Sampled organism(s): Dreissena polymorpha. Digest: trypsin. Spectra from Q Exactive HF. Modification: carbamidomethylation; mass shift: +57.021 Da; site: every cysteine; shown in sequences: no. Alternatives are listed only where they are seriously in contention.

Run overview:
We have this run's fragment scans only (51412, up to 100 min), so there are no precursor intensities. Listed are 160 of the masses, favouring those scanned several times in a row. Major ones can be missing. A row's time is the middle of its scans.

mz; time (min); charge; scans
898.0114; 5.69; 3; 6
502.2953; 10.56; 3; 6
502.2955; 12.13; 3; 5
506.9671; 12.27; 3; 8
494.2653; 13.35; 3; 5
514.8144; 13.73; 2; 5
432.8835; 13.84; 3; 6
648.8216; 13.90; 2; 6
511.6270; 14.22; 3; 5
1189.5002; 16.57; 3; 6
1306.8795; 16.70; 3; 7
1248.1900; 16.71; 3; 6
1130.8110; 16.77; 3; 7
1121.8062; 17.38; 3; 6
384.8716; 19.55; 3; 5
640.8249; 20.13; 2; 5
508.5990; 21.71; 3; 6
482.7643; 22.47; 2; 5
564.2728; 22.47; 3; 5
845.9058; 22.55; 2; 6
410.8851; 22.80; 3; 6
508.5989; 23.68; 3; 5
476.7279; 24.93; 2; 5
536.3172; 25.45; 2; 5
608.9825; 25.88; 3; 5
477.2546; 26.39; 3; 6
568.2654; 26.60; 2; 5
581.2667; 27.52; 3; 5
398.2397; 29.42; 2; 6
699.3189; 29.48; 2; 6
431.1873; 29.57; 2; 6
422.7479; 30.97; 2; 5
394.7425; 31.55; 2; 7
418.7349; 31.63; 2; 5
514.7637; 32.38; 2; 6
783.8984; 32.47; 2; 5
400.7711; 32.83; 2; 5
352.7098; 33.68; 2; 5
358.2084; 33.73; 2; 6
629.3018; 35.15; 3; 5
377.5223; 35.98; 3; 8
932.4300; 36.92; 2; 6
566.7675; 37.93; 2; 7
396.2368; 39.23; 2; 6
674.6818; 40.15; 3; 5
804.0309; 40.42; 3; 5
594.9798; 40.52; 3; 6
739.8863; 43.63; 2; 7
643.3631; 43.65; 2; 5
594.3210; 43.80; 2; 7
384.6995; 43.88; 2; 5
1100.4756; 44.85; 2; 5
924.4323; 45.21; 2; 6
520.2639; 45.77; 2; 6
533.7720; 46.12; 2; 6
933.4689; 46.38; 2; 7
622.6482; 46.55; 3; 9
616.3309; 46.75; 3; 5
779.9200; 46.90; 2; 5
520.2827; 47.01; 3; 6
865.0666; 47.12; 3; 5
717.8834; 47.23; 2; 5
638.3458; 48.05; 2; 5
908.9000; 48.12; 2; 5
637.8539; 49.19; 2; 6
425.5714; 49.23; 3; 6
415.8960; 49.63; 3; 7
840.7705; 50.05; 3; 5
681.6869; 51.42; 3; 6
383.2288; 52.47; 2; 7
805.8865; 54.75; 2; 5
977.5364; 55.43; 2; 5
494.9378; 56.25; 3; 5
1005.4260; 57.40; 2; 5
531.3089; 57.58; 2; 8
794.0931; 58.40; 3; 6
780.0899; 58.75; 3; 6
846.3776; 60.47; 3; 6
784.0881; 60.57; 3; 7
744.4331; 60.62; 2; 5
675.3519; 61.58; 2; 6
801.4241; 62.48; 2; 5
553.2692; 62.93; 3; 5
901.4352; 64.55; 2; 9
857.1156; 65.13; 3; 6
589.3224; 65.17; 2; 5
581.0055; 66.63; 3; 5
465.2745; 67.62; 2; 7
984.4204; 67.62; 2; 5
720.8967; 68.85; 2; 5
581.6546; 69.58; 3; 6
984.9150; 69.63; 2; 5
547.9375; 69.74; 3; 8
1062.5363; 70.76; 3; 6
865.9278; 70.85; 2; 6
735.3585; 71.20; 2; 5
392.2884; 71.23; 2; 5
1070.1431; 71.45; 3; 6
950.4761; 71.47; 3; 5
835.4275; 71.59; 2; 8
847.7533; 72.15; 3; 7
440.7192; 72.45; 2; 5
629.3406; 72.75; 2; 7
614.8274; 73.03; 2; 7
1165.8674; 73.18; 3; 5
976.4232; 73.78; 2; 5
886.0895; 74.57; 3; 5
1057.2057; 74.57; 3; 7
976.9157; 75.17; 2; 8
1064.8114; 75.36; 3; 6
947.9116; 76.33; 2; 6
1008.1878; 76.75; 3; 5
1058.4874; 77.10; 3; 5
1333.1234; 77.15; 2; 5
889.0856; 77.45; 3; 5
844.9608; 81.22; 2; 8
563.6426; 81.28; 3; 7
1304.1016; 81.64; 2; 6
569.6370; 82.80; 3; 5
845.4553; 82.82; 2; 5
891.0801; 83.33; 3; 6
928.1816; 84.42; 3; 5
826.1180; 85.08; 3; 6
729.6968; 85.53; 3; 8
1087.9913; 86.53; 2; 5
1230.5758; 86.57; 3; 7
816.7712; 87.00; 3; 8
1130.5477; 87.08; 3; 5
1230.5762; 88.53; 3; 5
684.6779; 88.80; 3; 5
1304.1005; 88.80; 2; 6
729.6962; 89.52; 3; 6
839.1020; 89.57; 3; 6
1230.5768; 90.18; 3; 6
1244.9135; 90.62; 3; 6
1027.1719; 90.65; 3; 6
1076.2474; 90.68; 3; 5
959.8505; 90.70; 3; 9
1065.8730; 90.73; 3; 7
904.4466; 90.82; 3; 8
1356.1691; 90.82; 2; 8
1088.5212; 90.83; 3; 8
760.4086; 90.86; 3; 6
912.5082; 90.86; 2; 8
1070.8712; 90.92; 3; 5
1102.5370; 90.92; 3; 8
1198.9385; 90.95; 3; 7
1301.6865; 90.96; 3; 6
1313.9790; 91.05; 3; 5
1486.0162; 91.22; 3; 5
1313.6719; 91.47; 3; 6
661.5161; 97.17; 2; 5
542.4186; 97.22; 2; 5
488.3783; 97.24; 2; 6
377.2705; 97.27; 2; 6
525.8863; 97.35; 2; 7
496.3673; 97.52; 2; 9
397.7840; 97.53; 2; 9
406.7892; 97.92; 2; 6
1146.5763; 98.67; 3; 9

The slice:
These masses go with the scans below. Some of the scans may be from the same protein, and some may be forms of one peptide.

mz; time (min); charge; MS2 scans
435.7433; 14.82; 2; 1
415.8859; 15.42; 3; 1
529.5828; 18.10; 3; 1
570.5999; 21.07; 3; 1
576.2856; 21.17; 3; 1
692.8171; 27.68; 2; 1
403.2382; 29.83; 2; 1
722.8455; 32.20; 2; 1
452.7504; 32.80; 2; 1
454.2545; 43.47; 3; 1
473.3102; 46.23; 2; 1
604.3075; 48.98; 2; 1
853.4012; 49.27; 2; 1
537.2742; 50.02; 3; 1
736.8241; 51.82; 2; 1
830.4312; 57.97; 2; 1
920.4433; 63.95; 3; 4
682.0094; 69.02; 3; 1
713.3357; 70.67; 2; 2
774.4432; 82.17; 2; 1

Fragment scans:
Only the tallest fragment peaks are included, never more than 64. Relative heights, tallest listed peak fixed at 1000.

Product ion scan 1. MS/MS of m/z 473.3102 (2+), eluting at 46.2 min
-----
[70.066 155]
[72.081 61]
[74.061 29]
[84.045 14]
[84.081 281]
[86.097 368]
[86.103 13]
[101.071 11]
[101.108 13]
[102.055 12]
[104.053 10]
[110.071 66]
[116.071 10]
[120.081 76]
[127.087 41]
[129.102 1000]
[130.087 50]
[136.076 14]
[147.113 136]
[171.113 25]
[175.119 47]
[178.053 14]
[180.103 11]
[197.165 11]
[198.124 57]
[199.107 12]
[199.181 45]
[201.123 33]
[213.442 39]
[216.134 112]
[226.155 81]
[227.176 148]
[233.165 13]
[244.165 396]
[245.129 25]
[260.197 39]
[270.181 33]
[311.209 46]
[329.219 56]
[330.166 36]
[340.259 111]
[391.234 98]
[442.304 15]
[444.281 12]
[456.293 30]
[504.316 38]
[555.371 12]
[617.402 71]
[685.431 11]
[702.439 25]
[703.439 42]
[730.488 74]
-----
Annotated peaks: 147.113 y1 +K, 244.165 y2 +P, 391.234 y3 +F, 504.316 y4 +L, 617.402 y5 +I, 730.488 y6 +L, 216.134 b2 +SK, 329.219 b3 +L, 442.304 b4 +I, 129.102 y1-H2O, 130.087 y1-NH3, 226.155 y2-H2O, 198.124 b2-H2O, 199.107 b2-NH3, 311.209 b3-H2O, 685.431 b6-NH3, 199.181 internal-LI-CO, 227.176 internal-LI, 245.129 internal-FP, 340.259 internal-LIL, 70.066 immonium P, 84.081 immonium K-NH3, 86.097 immonium L/I, 101.108 immonium K, 120.081 immonium F
Candidates, best first:
1) SKLILFPK 0.99

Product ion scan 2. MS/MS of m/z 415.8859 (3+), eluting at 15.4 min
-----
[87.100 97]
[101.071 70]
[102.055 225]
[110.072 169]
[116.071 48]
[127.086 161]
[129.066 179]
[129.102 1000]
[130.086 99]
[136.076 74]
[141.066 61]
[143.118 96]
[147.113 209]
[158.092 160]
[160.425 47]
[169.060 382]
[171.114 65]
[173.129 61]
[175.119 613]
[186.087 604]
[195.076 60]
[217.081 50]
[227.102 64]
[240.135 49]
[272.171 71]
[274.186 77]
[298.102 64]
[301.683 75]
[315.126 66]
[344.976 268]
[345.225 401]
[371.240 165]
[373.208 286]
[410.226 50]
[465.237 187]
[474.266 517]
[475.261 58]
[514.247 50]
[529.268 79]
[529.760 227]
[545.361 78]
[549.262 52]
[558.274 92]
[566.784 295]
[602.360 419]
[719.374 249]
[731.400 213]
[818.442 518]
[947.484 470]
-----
Annotated peaks: 175.119 y1 +R, 274.186 y2 +V, 345.225 y3 +A, 474.266 y4 +E, 602.360 y5 +K, 301.683 y5 2+, 731.400 y6 +E, 818.442 y7 +S, 947.484 y8 +E, 566.784 y10 2+ +GQ, 171.114 b2 +LG, 158.092 y1-NH3, 465.237 y8-H2O 2+, 529.268 y9-H2O 2+, 529.760 y9-NH3 2+, 558.274 y10-NH3 2+, 143.118 a2, 186.087 internal-GQ, 217.081 internal-ES, 101.071 immonium Q, 102.055 immonium E
Candidates, best first:
1) LGQESEKEAVR 0.99

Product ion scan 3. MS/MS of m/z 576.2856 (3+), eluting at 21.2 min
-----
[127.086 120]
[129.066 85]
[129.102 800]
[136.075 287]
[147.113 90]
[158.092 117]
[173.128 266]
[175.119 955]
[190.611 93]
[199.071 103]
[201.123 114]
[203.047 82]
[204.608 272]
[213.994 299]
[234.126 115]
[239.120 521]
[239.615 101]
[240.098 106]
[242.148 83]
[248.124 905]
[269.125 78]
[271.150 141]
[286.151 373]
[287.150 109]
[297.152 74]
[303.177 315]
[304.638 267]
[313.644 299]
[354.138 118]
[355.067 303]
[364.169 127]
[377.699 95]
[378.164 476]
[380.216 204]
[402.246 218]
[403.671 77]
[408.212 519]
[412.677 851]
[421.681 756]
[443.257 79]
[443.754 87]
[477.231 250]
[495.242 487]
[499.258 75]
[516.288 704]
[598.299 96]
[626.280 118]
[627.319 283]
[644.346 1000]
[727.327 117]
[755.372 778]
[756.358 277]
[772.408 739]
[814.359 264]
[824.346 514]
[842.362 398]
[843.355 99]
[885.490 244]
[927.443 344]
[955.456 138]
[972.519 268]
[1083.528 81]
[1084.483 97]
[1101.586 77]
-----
Annotated peaks: 175.119 y1 +R, 303.177 y2 +Q, 402.246 y3 +V, 516.288 y4 +N, 644.346 y5 +Q, 772.408 y6 +Q, 885.490 y7 +L, 443.257 y7 2+, 972.519 y8 +S, 1101.586 y9 +E, 271.150 b2 +RN, 408.212 b3 +H, 204.608 b3 2+, 495.242 b4 +S, 248.124 b4 2+, 626.280 b5 +M, 313.644 b5 2+, 378.164 b6 2+ +E, 842.362 b7 +S, 421.681 b7 2+, 955.456 b8 +L, 158.092 y1-NH3, 286.151 y2-NH3, 499.258 y4-NH3, 627.319 y5-NH3, 755.372 y6-NH3, 477.231 b4-H2O, 239.120 b4-H2O 2+, 239.615 b4-NH3 2+, 304.638 b5-H2O 2+, 824.346 b7-H2O, 412.677 b7-H2O 2+, 380.216 a3, 814.359 a7, 927.443 a8, 173.128 internal-SL-CO, 201.123 internal-SL, 242.148 internal-LQ, 443.754 y7 2+ M+1
Candidates, best first:
1) RNHSMESLQQNVQR 0.99

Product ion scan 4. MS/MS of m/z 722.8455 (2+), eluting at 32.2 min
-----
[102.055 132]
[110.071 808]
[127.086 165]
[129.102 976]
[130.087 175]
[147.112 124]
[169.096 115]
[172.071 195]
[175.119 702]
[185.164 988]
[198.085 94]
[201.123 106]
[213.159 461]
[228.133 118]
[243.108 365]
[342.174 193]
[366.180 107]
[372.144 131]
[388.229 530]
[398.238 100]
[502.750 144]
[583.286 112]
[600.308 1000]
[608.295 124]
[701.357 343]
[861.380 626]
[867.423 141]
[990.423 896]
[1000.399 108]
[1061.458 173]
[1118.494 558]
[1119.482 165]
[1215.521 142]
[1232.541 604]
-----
Annotated peaks: 175.119 y1 +R, 388.229 y3 +NV, 600.308 y5 +PD, 701.357 y6 +T, 861.380 y7 +C, 990.423 y8 +E, 1061.458 y9 +A, 1118.494 y10 +G, 1232.541 y11 +N, 213.159 b2 +VL, 583.286 y5-NH3, 342.174 y6-H2O 2+, 1215.521 y11-NH3, 185.164 a2, 172.071 internal-NG, 228.133 internal-LN, 243.108 internal-NGA, 102.055 immonium E
Candidates, best first:
1) VLNGAECTPDNVR 0.99

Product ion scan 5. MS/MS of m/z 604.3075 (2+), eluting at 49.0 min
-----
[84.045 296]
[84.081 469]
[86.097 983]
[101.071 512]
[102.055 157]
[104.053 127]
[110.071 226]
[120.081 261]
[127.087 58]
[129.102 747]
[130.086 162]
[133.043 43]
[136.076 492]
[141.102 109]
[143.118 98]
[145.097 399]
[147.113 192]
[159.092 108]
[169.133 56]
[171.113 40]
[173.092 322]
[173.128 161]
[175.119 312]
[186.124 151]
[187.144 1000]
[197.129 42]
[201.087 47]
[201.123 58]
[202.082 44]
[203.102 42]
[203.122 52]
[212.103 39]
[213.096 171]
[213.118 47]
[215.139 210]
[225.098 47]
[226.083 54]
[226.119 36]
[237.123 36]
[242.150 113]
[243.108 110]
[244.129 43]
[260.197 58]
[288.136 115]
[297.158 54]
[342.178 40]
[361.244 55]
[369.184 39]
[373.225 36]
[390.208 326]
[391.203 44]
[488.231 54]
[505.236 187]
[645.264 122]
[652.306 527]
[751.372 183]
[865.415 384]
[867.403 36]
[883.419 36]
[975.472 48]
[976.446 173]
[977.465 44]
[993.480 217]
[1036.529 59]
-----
Annotated peaks: 175.119 y1 +R, 390.208 y3 +NT, 505.236 y4 +D, 652.306 y5 +F, 751.372 y6 +V, 865.415 y7 +N, 993.480 y8 +Q, 215.139 b2 +TL, 975.472 y8-H2O, 976.446 y8-NH3, 488.231 y8-H2O 2+, 197.129 b2-H2O, 187.144 a2, 242.150 internal-LQ, 243.108 internal-QN, 342.178 internal-QNV, 84.045 immonium Q-NH3, 86.097 immonium L/I, 101.071 immonium Q, 120.081 immonium F
Candidates, best first:
1) TLQNVFDNTR 0.99

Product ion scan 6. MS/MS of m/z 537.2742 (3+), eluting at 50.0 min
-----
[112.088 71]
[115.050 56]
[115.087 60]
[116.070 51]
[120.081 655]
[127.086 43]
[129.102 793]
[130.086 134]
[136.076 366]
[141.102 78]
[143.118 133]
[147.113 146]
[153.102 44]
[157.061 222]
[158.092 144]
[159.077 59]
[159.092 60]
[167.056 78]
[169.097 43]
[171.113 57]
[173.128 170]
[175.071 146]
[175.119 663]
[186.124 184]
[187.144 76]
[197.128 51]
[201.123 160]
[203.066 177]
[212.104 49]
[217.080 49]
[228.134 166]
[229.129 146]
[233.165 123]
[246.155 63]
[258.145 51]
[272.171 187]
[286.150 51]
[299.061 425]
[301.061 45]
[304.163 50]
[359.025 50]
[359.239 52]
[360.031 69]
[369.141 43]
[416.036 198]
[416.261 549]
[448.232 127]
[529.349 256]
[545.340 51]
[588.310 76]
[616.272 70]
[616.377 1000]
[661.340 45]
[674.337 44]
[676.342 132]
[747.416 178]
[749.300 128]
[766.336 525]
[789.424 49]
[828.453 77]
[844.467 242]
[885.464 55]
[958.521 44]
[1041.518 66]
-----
Annotated peaks: 175.119 y1 +R, 246.155 y2 +A, 359.239 y3 +I, 416.261 y4 +G, 529.349 y5 +L, 616.377 y6 +S, 747.416 y7 +M, 844.467 y8 +P, 958.521 y9 +N, 203.066 b2 +SD, 766.336 b7, 158.092 y1-NH3, 229.129 y2-NH3, 175.071 a2, 143.118 internal-LG-CO, 159.077 internal-TG, 171.113 internal-LG, 173.128 internal-SL-CO, 186.124 internal-GK, 201.123 internal-SL, 212.104 internal-NP, 217.080 internal-DT, 258.145 internal-SLG, 112.088 immonium R-NH3, 136.076 immonium Y
Candidates, best first:
1) SDTGKYNPMSLGIAR 0.99

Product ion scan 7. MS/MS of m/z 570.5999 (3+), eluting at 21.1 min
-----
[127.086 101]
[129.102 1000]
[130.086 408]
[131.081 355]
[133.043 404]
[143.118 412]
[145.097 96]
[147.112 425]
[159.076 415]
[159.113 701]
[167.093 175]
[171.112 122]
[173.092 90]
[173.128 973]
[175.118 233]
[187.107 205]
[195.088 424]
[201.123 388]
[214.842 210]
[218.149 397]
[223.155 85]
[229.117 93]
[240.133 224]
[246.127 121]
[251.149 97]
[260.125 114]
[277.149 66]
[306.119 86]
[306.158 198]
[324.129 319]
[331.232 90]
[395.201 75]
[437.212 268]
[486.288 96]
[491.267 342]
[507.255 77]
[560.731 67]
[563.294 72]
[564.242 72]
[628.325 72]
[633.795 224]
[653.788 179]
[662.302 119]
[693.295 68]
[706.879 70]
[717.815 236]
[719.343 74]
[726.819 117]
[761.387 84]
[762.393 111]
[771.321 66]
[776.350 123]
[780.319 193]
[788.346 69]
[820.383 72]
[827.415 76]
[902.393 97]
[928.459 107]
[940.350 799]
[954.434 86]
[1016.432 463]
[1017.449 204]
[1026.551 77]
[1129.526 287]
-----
Annotated peaks: 147.112 y1 +K, 218.149 y2 +A, 331.232 y3 +L, 491.267 y4 +C, 628.325 y5 +H, 788.346 y6 +C, 902.393 y7 +N, 1016.432 y8 +N, 1129.526 y9 +L, 633.795 y10 2+ +H, 662.302 y11 2+ +G, 726.819 y12 2+ +E, 776.350 y13 2+ +V, 159.076 b2 +AS, 129.102 y1-H2O, 130.086 y1-NH3, 201.123 y2-NH3, 306.158 y5-NH3 2+, 771.321 y6-NH3, 653.788 y11-NH3 2+, 717.815 y12-H2O 2+, 240.133 b3-H2O, 131.081 a2, 306.119 internal-EGH-H2O, 324.129 internal-EGH, 437.212 internal-EGHL, 133.043 immonium C(cam)
Candidates, best first:
1) ASVEGHLNNCHCLAK 0.99

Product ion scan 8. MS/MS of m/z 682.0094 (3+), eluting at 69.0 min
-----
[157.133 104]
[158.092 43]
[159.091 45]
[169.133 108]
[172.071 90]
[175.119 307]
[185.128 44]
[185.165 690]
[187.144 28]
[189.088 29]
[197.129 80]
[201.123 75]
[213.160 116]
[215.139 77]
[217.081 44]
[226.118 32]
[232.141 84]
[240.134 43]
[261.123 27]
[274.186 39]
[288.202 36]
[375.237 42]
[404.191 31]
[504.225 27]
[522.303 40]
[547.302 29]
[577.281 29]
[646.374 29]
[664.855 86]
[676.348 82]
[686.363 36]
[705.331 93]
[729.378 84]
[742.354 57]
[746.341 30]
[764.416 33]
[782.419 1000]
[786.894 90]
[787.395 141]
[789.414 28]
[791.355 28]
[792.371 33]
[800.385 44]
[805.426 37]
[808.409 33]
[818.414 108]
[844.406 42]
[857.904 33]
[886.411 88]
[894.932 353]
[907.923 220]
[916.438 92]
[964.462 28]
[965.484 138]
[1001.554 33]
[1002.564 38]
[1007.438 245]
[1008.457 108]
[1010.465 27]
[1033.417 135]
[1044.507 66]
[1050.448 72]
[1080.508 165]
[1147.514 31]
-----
Annotated peaks: no assignments
Candidates, best first: not identified

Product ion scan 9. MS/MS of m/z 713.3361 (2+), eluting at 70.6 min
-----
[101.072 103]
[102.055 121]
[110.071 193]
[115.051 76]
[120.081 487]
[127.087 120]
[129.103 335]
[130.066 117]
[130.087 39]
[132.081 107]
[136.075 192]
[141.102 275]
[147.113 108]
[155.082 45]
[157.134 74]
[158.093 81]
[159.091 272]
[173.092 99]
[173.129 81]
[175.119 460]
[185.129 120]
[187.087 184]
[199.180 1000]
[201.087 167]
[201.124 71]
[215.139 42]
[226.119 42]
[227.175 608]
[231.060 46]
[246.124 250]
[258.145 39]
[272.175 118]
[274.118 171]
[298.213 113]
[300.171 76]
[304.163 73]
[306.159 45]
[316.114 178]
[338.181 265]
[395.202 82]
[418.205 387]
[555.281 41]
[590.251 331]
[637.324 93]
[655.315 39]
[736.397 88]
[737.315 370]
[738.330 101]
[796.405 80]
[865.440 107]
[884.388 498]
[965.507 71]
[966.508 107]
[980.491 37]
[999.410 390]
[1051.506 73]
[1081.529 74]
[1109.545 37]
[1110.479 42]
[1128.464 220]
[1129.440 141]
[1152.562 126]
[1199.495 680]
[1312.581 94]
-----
Annotated peaks: 175.119 y1 +R, 304.163 y2 +E, 418.205 y3 +N, 590.251 y5 +GD, 737.315 y6 +F, 884.388 y7 +F, 999.410 y8 +D, 1128.464 y9 +E, 1199.495 y10 +A, 1312.581 y11 +L, 227.175 b2 +IL, 298.213 b3 +A, 158.093 y1-NH3, 199.180 a2, 157.134 internal-LA-CO, 173.092 internal-AE-CO, 185.129 internal-LA, 201.087 internal-AE, 316.114 internal-AED, 102.055 immonium E, 120.081 immonium F
Candidates, best first:
1) ILAEDFFGDNER 0.99

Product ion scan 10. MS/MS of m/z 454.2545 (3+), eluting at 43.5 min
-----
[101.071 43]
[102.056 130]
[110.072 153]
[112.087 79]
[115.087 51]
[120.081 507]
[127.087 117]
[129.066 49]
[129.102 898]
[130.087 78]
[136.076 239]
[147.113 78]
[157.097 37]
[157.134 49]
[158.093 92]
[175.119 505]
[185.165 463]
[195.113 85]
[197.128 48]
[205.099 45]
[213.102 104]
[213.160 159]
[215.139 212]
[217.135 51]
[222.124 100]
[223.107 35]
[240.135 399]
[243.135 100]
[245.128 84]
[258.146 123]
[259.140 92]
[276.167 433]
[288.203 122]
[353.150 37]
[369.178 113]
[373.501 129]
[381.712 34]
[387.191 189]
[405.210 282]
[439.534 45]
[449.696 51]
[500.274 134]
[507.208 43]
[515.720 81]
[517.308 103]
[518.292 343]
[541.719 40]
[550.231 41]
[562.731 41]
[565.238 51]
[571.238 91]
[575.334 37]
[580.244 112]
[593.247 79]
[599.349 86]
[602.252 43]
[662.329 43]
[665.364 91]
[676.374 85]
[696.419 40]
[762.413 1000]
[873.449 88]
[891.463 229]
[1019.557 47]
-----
Annotated peaks: 175.119 y1 +R, 276.167 y2 +T, 405.210 y3 +E, 518.292 y4 +L, 665.364 y5 +F, 762.413 y6 +P, 381.712 y6 2+, 891.463 y7 +E, 1019.557 y8 +K, 213.160 b2 +VL, 599.349 b5 +EKE, 158.093 y1-NH3, 259.140 y2-NH3, 873.449 y7-H2O, 185.165 a2, 215.139 internal-LE-CO, 217.135 internal-PF-CO, 240.135 internal-EK-H2O, 243.135 internal-LE, 245.128 internal-PF, 258.146 internal-EK, 369.178 internal-EKE-H2O, 387.191 internal-EKE, 500.274 internal-LEKE, 102.056 immonium E, 112.087 immonium R-NH3, 120.081 immonium F
Candidates, best first:
1) VLEKEPFLETR 0.99

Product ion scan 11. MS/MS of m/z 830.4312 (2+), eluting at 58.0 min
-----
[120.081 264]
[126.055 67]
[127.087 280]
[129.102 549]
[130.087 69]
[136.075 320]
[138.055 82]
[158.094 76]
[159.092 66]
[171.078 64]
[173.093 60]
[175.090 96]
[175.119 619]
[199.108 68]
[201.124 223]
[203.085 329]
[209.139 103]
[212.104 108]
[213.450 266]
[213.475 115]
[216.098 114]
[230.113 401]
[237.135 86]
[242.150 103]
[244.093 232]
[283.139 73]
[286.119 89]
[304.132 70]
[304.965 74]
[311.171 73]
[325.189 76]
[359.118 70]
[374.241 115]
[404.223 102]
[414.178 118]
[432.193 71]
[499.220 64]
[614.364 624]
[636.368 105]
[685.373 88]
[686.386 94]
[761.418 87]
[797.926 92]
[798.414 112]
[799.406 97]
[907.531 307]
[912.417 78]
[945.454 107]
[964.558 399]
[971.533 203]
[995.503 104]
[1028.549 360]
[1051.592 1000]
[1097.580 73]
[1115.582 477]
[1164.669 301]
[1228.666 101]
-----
Annotated peaks: 175.119 y1 +R, 404.223 y3 +TQ, 614.364 y5 +PI, 971.533 y8 +PLM(ox), 1028.549 y9 +G, 1115.582 y10 +S, 1228.666 y11 +L, 203.085 b2 +MA, 304.132 b3 +T, 432.193 b4 +Q, 158.094 y1-NH3, 907.531 y8-CH4SO, 964.558 y9-CH4SO, 1051.592 y10-CH4SO, 1097.580 y10-H2O, 1164.669 y11-CH4SO, 286.119 b3-H2O, 414.178 b4-H2O, 175.090 a2
Candidates, best first:
1) MATQLSGPLM(ox)PITQR 0.99

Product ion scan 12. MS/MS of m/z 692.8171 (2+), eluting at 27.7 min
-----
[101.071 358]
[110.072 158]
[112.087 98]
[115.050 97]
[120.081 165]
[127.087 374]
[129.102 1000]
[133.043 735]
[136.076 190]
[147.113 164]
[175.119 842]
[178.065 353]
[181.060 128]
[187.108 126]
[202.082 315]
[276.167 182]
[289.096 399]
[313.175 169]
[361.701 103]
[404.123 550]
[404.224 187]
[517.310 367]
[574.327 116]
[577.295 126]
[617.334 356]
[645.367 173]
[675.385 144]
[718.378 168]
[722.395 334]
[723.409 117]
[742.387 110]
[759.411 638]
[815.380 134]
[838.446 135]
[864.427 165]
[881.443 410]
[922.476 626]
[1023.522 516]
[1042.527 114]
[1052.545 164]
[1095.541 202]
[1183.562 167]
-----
Annotated peaks: 175.119 y1 +R, 276.167 y2 +T, 404.224 y3 +Q, 517.310 y4 +L, 645.367 y5 +Q, 759.411 y6 +N, 922.476 y7 +Y, 1023.522 y8 +T, 1183.562 y9 +C, 202.082 b2 +SN, 742.387 y6-NH3, 101.071 immonium Q, 112.087 immonium R-NH3, 133.043 immonium C(cam), 136.076 immonium Y
Candidates, best first:
1) SNCTYNQLQTR 0.99

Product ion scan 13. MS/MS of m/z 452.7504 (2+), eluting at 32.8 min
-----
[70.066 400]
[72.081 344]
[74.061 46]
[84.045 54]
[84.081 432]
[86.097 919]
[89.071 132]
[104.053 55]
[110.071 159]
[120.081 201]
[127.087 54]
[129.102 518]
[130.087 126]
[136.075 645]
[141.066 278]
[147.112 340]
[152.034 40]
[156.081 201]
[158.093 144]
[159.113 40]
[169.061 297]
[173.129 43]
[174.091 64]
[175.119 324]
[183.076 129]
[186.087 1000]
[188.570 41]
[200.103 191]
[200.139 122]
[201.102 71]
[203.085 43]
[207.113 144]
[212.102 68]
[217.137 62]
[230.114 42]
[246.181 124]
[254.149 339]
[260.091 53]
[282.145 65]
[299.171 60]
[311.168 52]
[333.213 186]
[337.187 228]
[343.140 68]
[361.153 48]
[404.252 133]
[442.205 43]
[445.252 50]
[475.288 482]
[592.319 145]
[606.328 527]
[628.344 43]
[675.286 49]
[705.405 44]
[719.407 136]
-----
Annotated peaks: 147.112 y1 +K, 246.181 y2 +V, 333.213 y3 +S, 404.252 y4 +A, 475.288 y5 +A, 606.328 y6 +M, 719.407 y7 +I, 186.087 b2 +AN, 299.171 b3 +I, 129.102 y1-H2O, 130.087 y1-NH3, 169.061 b2-NH3, 282.145 b3-NH3, 158.093 a2, 203.085 internal-MA, 212.102 internal-AAS-H2O, 230.114 internal-AAS, 361.153 internal-MAAS, 72.081 immonium V, 84.081 immonium K-NH3, 86.097 immonium L/I, 104.053 immonium M
Candidates, best first:
1) ANIMAASVK 0.99

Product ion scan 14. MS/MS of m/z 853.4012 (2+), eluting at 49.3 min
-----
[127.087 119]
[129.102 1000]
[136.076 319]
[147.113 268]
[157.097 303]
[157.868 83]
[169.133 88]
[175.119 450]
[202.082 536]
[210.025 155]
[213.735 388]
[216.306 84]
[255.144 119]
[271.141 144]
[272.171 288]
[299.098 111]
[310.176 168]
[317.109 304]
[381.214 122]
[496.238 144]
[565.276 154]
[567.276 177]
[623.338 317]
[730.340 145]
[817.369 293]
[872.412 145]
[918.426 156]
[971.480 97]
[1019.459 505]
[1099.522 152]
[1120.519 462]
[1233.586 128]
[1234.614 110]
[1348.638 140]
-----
Annotated peaks: 147.113 y1 +K, 310.176 y2 +Y, 381.214 y3 +A, 496.238 y4 +D, 567.276 y5 +A, 730.340 y6 +Y, 817.369 y7 +S, 918.426 y8 +T, 1019.459 y9 +T, 1120.519 y10 +T, 1233.586 y11 +L, 1348.638 y12 +D, 157.097 b2 +GV, 271.141 b3 +N, 872.412 b9-NH3, 129.102 a2, 202.082 internal-NS, 299.098 internal-NSD-H2O, 317.109 internal-NSD, 136.076 immonium Y
Candidates, best first:
1) GVNSDLTTTSYADAYK 0.99

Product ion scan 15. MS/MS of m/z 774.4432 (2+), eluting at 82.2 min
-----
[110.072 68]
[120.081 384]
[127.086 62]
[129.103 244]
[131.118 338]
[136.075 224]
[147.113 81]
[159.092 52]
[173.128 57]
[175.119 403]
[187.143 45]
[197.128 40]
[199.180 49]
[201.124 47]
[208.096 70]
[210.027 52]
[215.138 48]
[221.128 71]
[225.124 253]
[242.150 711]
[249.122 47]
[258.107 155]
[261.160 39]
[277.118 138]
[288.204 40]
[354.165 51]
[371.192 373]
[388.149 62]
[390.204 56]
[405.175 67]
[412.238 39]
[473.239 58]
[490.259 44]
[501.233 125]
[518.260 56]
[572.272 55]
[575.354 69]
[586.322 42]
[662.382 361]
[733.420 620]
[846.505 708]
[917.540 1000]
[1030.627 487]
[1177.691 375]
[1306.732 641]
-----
Annotated peaks: 175.119 y1 +R, 288.204 y2 +L, 575.354 y5 +SSL, 662.382 y6 +S, 733.420 y7 +A, 846.505 y8 +L, 917.540 y9 +A, 1030.627 y10 +L, 1177.691 y11 +F, 1306.732 y12 +E, 242.150 b2 +LQ, 371.192 b3 +E, 518.260 b4 +F, 225.124 b2-NH3, 354.165 b3-NH3, 501.233 b4-NH3, 173.128 internal-SL-CO, 201.124 internal-SL, 249.122 internal-EF-CO, 258.107 internal-QE, 261.160 internal-FL, 277.118 internal-EF, 390.204 internal-EFL, 405.175 internal-QEF, 120.081 immonium F
Candidates, best first:
1) LQEFLALASSSLLR 0.99

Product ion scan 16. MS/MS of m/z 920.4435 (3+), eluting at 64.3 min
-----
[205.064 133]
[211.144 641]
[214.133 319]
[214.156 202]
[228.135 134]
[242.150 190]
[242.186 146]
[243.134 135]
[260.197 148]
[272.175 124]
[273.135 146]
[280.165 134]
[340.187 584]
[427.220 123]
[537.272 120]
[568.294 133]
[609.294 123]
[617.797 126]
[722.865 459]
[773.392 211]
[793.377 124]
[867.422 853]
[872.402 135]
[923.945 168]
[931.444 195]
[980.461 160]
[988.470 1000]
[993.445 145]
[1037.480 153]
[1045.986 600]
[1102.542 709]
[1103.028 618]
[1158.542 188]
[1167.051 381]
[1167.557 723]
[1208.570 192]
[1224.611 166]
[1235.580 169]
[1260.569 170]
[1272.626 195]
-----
Annotated peaks: 272.175 y2 +PR, 617.797 y10 2+, 722.865 y12 2+ +PL, 773.392 y13 2+ +T, 867.422 y15 2+ +GM, 931.444 y16 2+ +Q, 988.470 y17 2+ +N, 1045.986 y18 2+ +D, 1102.542 y19 2+ +L, 1167.051 y20 2+ +E, 609.294 y10-NH3 2+, 1037.480 y18-NH3 2+, 1158.542 y20-NH3 2+, 537.272 b6-H2O, 1235.580 b23-NH3 2+, 211.144 internal-PL, 243.134 internal-LE, 340.187 internal-PLE, 427.220 internal-SPLE, 568.294 internal-PLELD, 1167.557 y20 2+ M+1
Candidates, best first:
1) GASPLELDNQGMTPLHYACFAGRPR picked at isotope +1 0.90

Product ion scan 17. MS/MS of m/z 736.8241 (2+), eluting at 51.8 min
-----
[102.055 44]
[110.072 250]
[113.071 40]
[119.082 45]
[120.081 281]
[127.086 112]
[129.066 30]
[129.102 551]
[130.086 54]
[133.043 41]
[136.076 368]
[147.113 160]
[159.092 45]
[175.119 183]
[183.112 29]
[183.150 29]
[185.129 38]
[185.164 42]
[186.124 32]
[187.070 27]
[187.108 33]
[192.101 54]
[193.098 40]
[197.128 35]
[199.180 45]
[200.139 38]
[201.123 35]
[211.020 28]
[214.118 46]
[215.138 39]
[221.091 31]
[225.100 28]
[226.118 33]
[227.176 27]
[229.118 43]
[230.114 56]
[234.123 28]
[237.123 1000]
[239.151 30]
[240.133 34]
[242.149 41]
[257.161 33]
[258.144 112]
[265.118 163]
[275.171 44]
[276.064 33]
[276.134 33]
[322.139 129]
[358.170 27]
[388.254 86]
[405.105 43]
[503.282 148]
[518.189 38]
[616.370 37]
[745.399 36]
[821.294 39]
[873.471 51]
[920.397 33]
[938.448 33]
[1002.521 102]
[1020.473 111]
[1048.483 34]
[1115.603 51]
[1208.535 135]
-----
Annotated peaks: no assignments
Candidates, best first: no reliable match

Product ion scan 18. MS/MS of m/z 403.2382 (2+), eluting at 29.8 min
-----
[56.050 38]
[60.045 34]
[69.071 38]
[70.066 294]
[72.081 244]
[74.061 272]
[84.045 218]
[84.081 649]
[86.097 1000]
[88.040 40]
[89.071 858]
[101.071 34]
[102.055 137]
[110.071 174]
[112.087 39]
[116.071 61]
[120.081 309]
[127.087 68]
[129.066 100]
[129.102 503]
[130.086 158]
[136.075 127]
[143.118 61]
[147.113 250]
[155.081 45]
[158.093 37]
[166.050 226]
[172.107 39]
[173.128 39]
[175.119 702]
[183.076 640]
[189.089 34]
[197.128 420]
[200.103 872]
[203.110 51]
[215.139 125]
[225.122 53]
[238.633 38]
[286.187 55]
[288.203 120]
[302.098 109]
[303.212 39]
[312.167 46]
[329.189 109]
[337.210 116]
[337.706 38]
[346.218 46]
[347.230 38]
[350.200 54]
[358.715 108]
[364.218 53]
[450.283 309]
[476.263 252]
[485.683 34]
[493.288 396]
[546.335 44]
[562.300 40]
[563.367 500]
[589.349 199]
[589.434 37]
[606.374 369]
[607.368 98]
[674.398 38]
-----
Annotated peaks: 175.119 y1 +R, 346.218 y2 +K(carb), 493.288 y3 +F, 606.374 y4 +I, 200.103 b3 +AAG, 158.093 y1-NH3, 329.189 y2-NH3, 476.263 y3-NH3, 589.349 y4-NH3, 172.107 a3, 86.097 immonium L/I, 112.087 immonium R-NH3, 120.081 immonium F
Candidates, best first:
1) AAGIFK(carb)R 0.85

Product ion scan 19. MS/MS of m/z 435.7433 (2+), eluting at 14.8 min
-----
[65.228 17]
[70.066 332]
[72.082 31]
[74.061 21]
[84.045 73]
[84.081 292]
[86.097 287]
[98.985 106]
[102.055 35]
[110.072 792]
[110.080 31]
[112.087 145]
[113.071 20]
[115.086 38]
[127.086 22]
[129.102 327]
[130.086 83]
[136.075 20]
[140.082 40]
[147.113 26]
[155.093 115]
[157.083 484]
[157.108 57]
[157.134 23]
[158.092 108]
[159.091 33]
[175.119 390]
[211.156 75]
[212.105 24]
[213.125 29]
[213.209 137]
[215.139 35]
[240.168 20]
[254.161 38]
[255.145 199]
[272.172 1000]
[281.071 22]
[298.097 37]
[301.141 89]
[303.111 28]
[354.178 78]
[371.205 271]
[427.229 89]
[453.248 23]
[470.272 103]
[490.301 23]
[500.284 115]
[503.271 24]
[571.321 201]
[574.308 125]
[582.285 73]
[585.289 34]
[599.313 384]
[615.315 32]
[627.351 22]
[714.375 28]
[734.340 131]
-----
Annotated peaks: 175.119 y1 +R, 272.172 y2 +P, 500.284 y4 +VE, 615.315 y5 +D, 714.375 y6 +V, 371.205 b3 +RVD, 470.272 b4 +V, 599.313 b5 +E, 157.108 y1-H2O, 158.092 y1-NH3, 254.161 y2-H2O, 255.145 y2-NH3, 354.178 b3-NH3, 453.248 b4-NH3, 582.285 b5-NH3, 571.321 a5, 427.229 parent-NH3 2+, 70.066 immonium P, 72.082 immonium V, 84.045 immonium E-H2O, 102.055 immonium E, 112.087 immonium R-NH3
Candidates, best first:
1) RVDVEPR 0.99

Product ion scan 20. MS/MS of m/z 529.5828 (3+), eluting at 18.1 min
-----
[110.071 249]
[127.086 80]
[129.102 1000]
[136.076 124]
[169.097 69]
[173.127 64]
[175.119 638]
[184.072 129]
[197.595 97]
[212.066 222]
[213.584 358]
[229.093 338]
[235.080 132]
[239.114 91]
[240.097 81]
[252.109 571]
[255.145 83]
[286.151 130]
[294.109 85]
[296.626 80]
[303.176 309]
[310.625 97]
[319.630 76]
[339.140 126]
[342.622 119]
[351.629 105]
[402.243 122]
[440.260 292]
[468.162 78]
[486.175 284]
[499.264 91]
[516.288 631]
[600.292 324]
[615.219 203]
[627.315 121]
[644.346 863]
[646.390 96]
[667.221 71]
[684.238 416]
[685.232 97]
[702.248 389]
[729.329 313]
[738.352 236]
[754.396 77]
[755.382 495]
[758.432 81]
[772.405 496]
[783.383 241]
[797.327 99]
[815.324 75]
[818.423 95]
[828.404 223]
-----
Relative to scan 3, the neutral mass is about 140.11 Da lighter. Recurring here: that scan's y1, y2, y3, y4, y5 and y6. Moved by the same mass, divided by the ion's charge: that scan's b5 to 486.175 (b4 here), b7 to 702.248 (b6 here), b7 2+ to 351.629 (b6 2+ here).
Annotated peaks: 175.119 y1 +R, 303.176 y2 +Q, 402.243 y3 +V, 516.288 y4 +N, 644.346 y5 +Q, 772.405 y6 +Q, 252.109 b2 +NH, 339.140 b3 +S, 486.175 b4 +M(ox), 615.219 b5 +E, 702.248 b6 +S, 351.629 b6 2+, 286.151 y2-NH3, 499.264 y4-NH3, 627.315 y5-NH3, 755.382 y6-NH3, 235.080 b2-NH3, 468.162 b4-H2O, 684.238 b6-H2O, 342.622 b6-H2O 2+, 797.327 b7-H2O, 110.071 immonium H
Candidates, best first:
1) NHSM(ox)ESLQQNVQR 0.99

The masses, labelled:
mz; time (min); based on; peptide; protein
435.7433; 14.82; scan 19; RVDVEPR; Uncharacterized protein (A0A9D4LA25)
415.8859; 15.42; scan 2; LGQESEKEAVR; Uncharacterized protein (A0A9D4MVU8)
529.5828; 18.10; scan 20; NHSM(ox)ESLQQNVQR; 60S ribosomal protein L13 (A0A9D4IKG3)
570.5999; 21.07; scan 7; ASVEGHLNNCHCLAK; Uncharacterized protein (A0A9D4MVU8)
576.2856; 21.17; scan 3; RNHSMESLQQNVQR; 60S ribosomal protein L13 (A0A9D4IKG3)
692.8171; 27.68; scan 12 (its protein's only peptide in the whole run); SNCTYNQLQTR; Transcription elongation factor (A0A9D4JHT2) (rests on one peptide)
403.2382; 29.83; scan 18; AAGIFK(carb)R; 60S ribosomal protein L13 (A0A9D4IKG3)
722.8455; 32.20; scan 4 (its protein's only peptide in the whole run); VLNGAECTPDNVR; Uncharacterized protein (A0A9D4FEB1) (rests on one peptide)
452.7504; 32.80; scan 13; ANIMAASVK; Uncharacterized protein (A0A9D4LA25)
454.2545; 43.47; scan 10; VLEKEPFLETR; Uncharacterized protein (A0A9D4LA25)
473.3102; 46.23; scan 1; SKLILFPK; 60S ribosomal protein L13 (A0A9D4IKG3)
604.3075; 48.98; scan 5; TLQNVFDNTR; Uncharacterized protein (A0A9D4LA25)
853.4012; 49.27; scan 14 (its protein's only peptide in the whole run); GVNSDLTTTSYADAYK; ABC transporter domain-containing protein (A0A9D4GN83) (rests on one peptide)
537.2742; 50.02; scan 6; SDTGKYNPMSLGIAR; Uncharacterized protein (A0A9D4LA25)
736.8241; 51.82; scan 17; not assigned; -
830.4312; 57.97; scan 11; MATQLSGPLM(ox)PITQR; 60S ribosomal protein L13 (A0A9D4IKG3)
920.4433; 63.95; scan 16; GASPLELDNQGMTPLHYACFAGRPR picked at isotope +1; Uncharacterized protein (A0A9D4LA25)
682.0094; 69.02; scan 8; not assigned; -
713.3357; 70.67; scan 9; ILAEDFFGDNER; Uncharacterized protein (A0A9D4LA25)
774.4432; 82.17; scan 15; LQEFLALASSSLLR; Uncharacterized protein (A0A9D4MVU8)

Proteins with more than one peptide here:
- Scans 1, 3, 11, 18 and 20: 5 peptides of 60S ribosomal protein L13 (DPMN_177720, A0A9D4IKG3). These scans cover residues 83-89, 103-116, 122-129 and 146-160 of its 219 residues.
- Scans 2, 7 and 15: 3 peptides of Uncharacterized protein (DPMN_007433, A0A9D4MVU8). These scans cover residues 62-76 and 98-122 of its 168 residues.
- Scans 5, 6, 9, 10, 13, 16 and 19: 7 peptides of Uncharacterized protein (DPMN_097163, A0A9D4LA25). These scans cover residues 41-47, 104-113, 265-275, 342-353, 367-381, 491-499 and 563-587 of its 613 residues.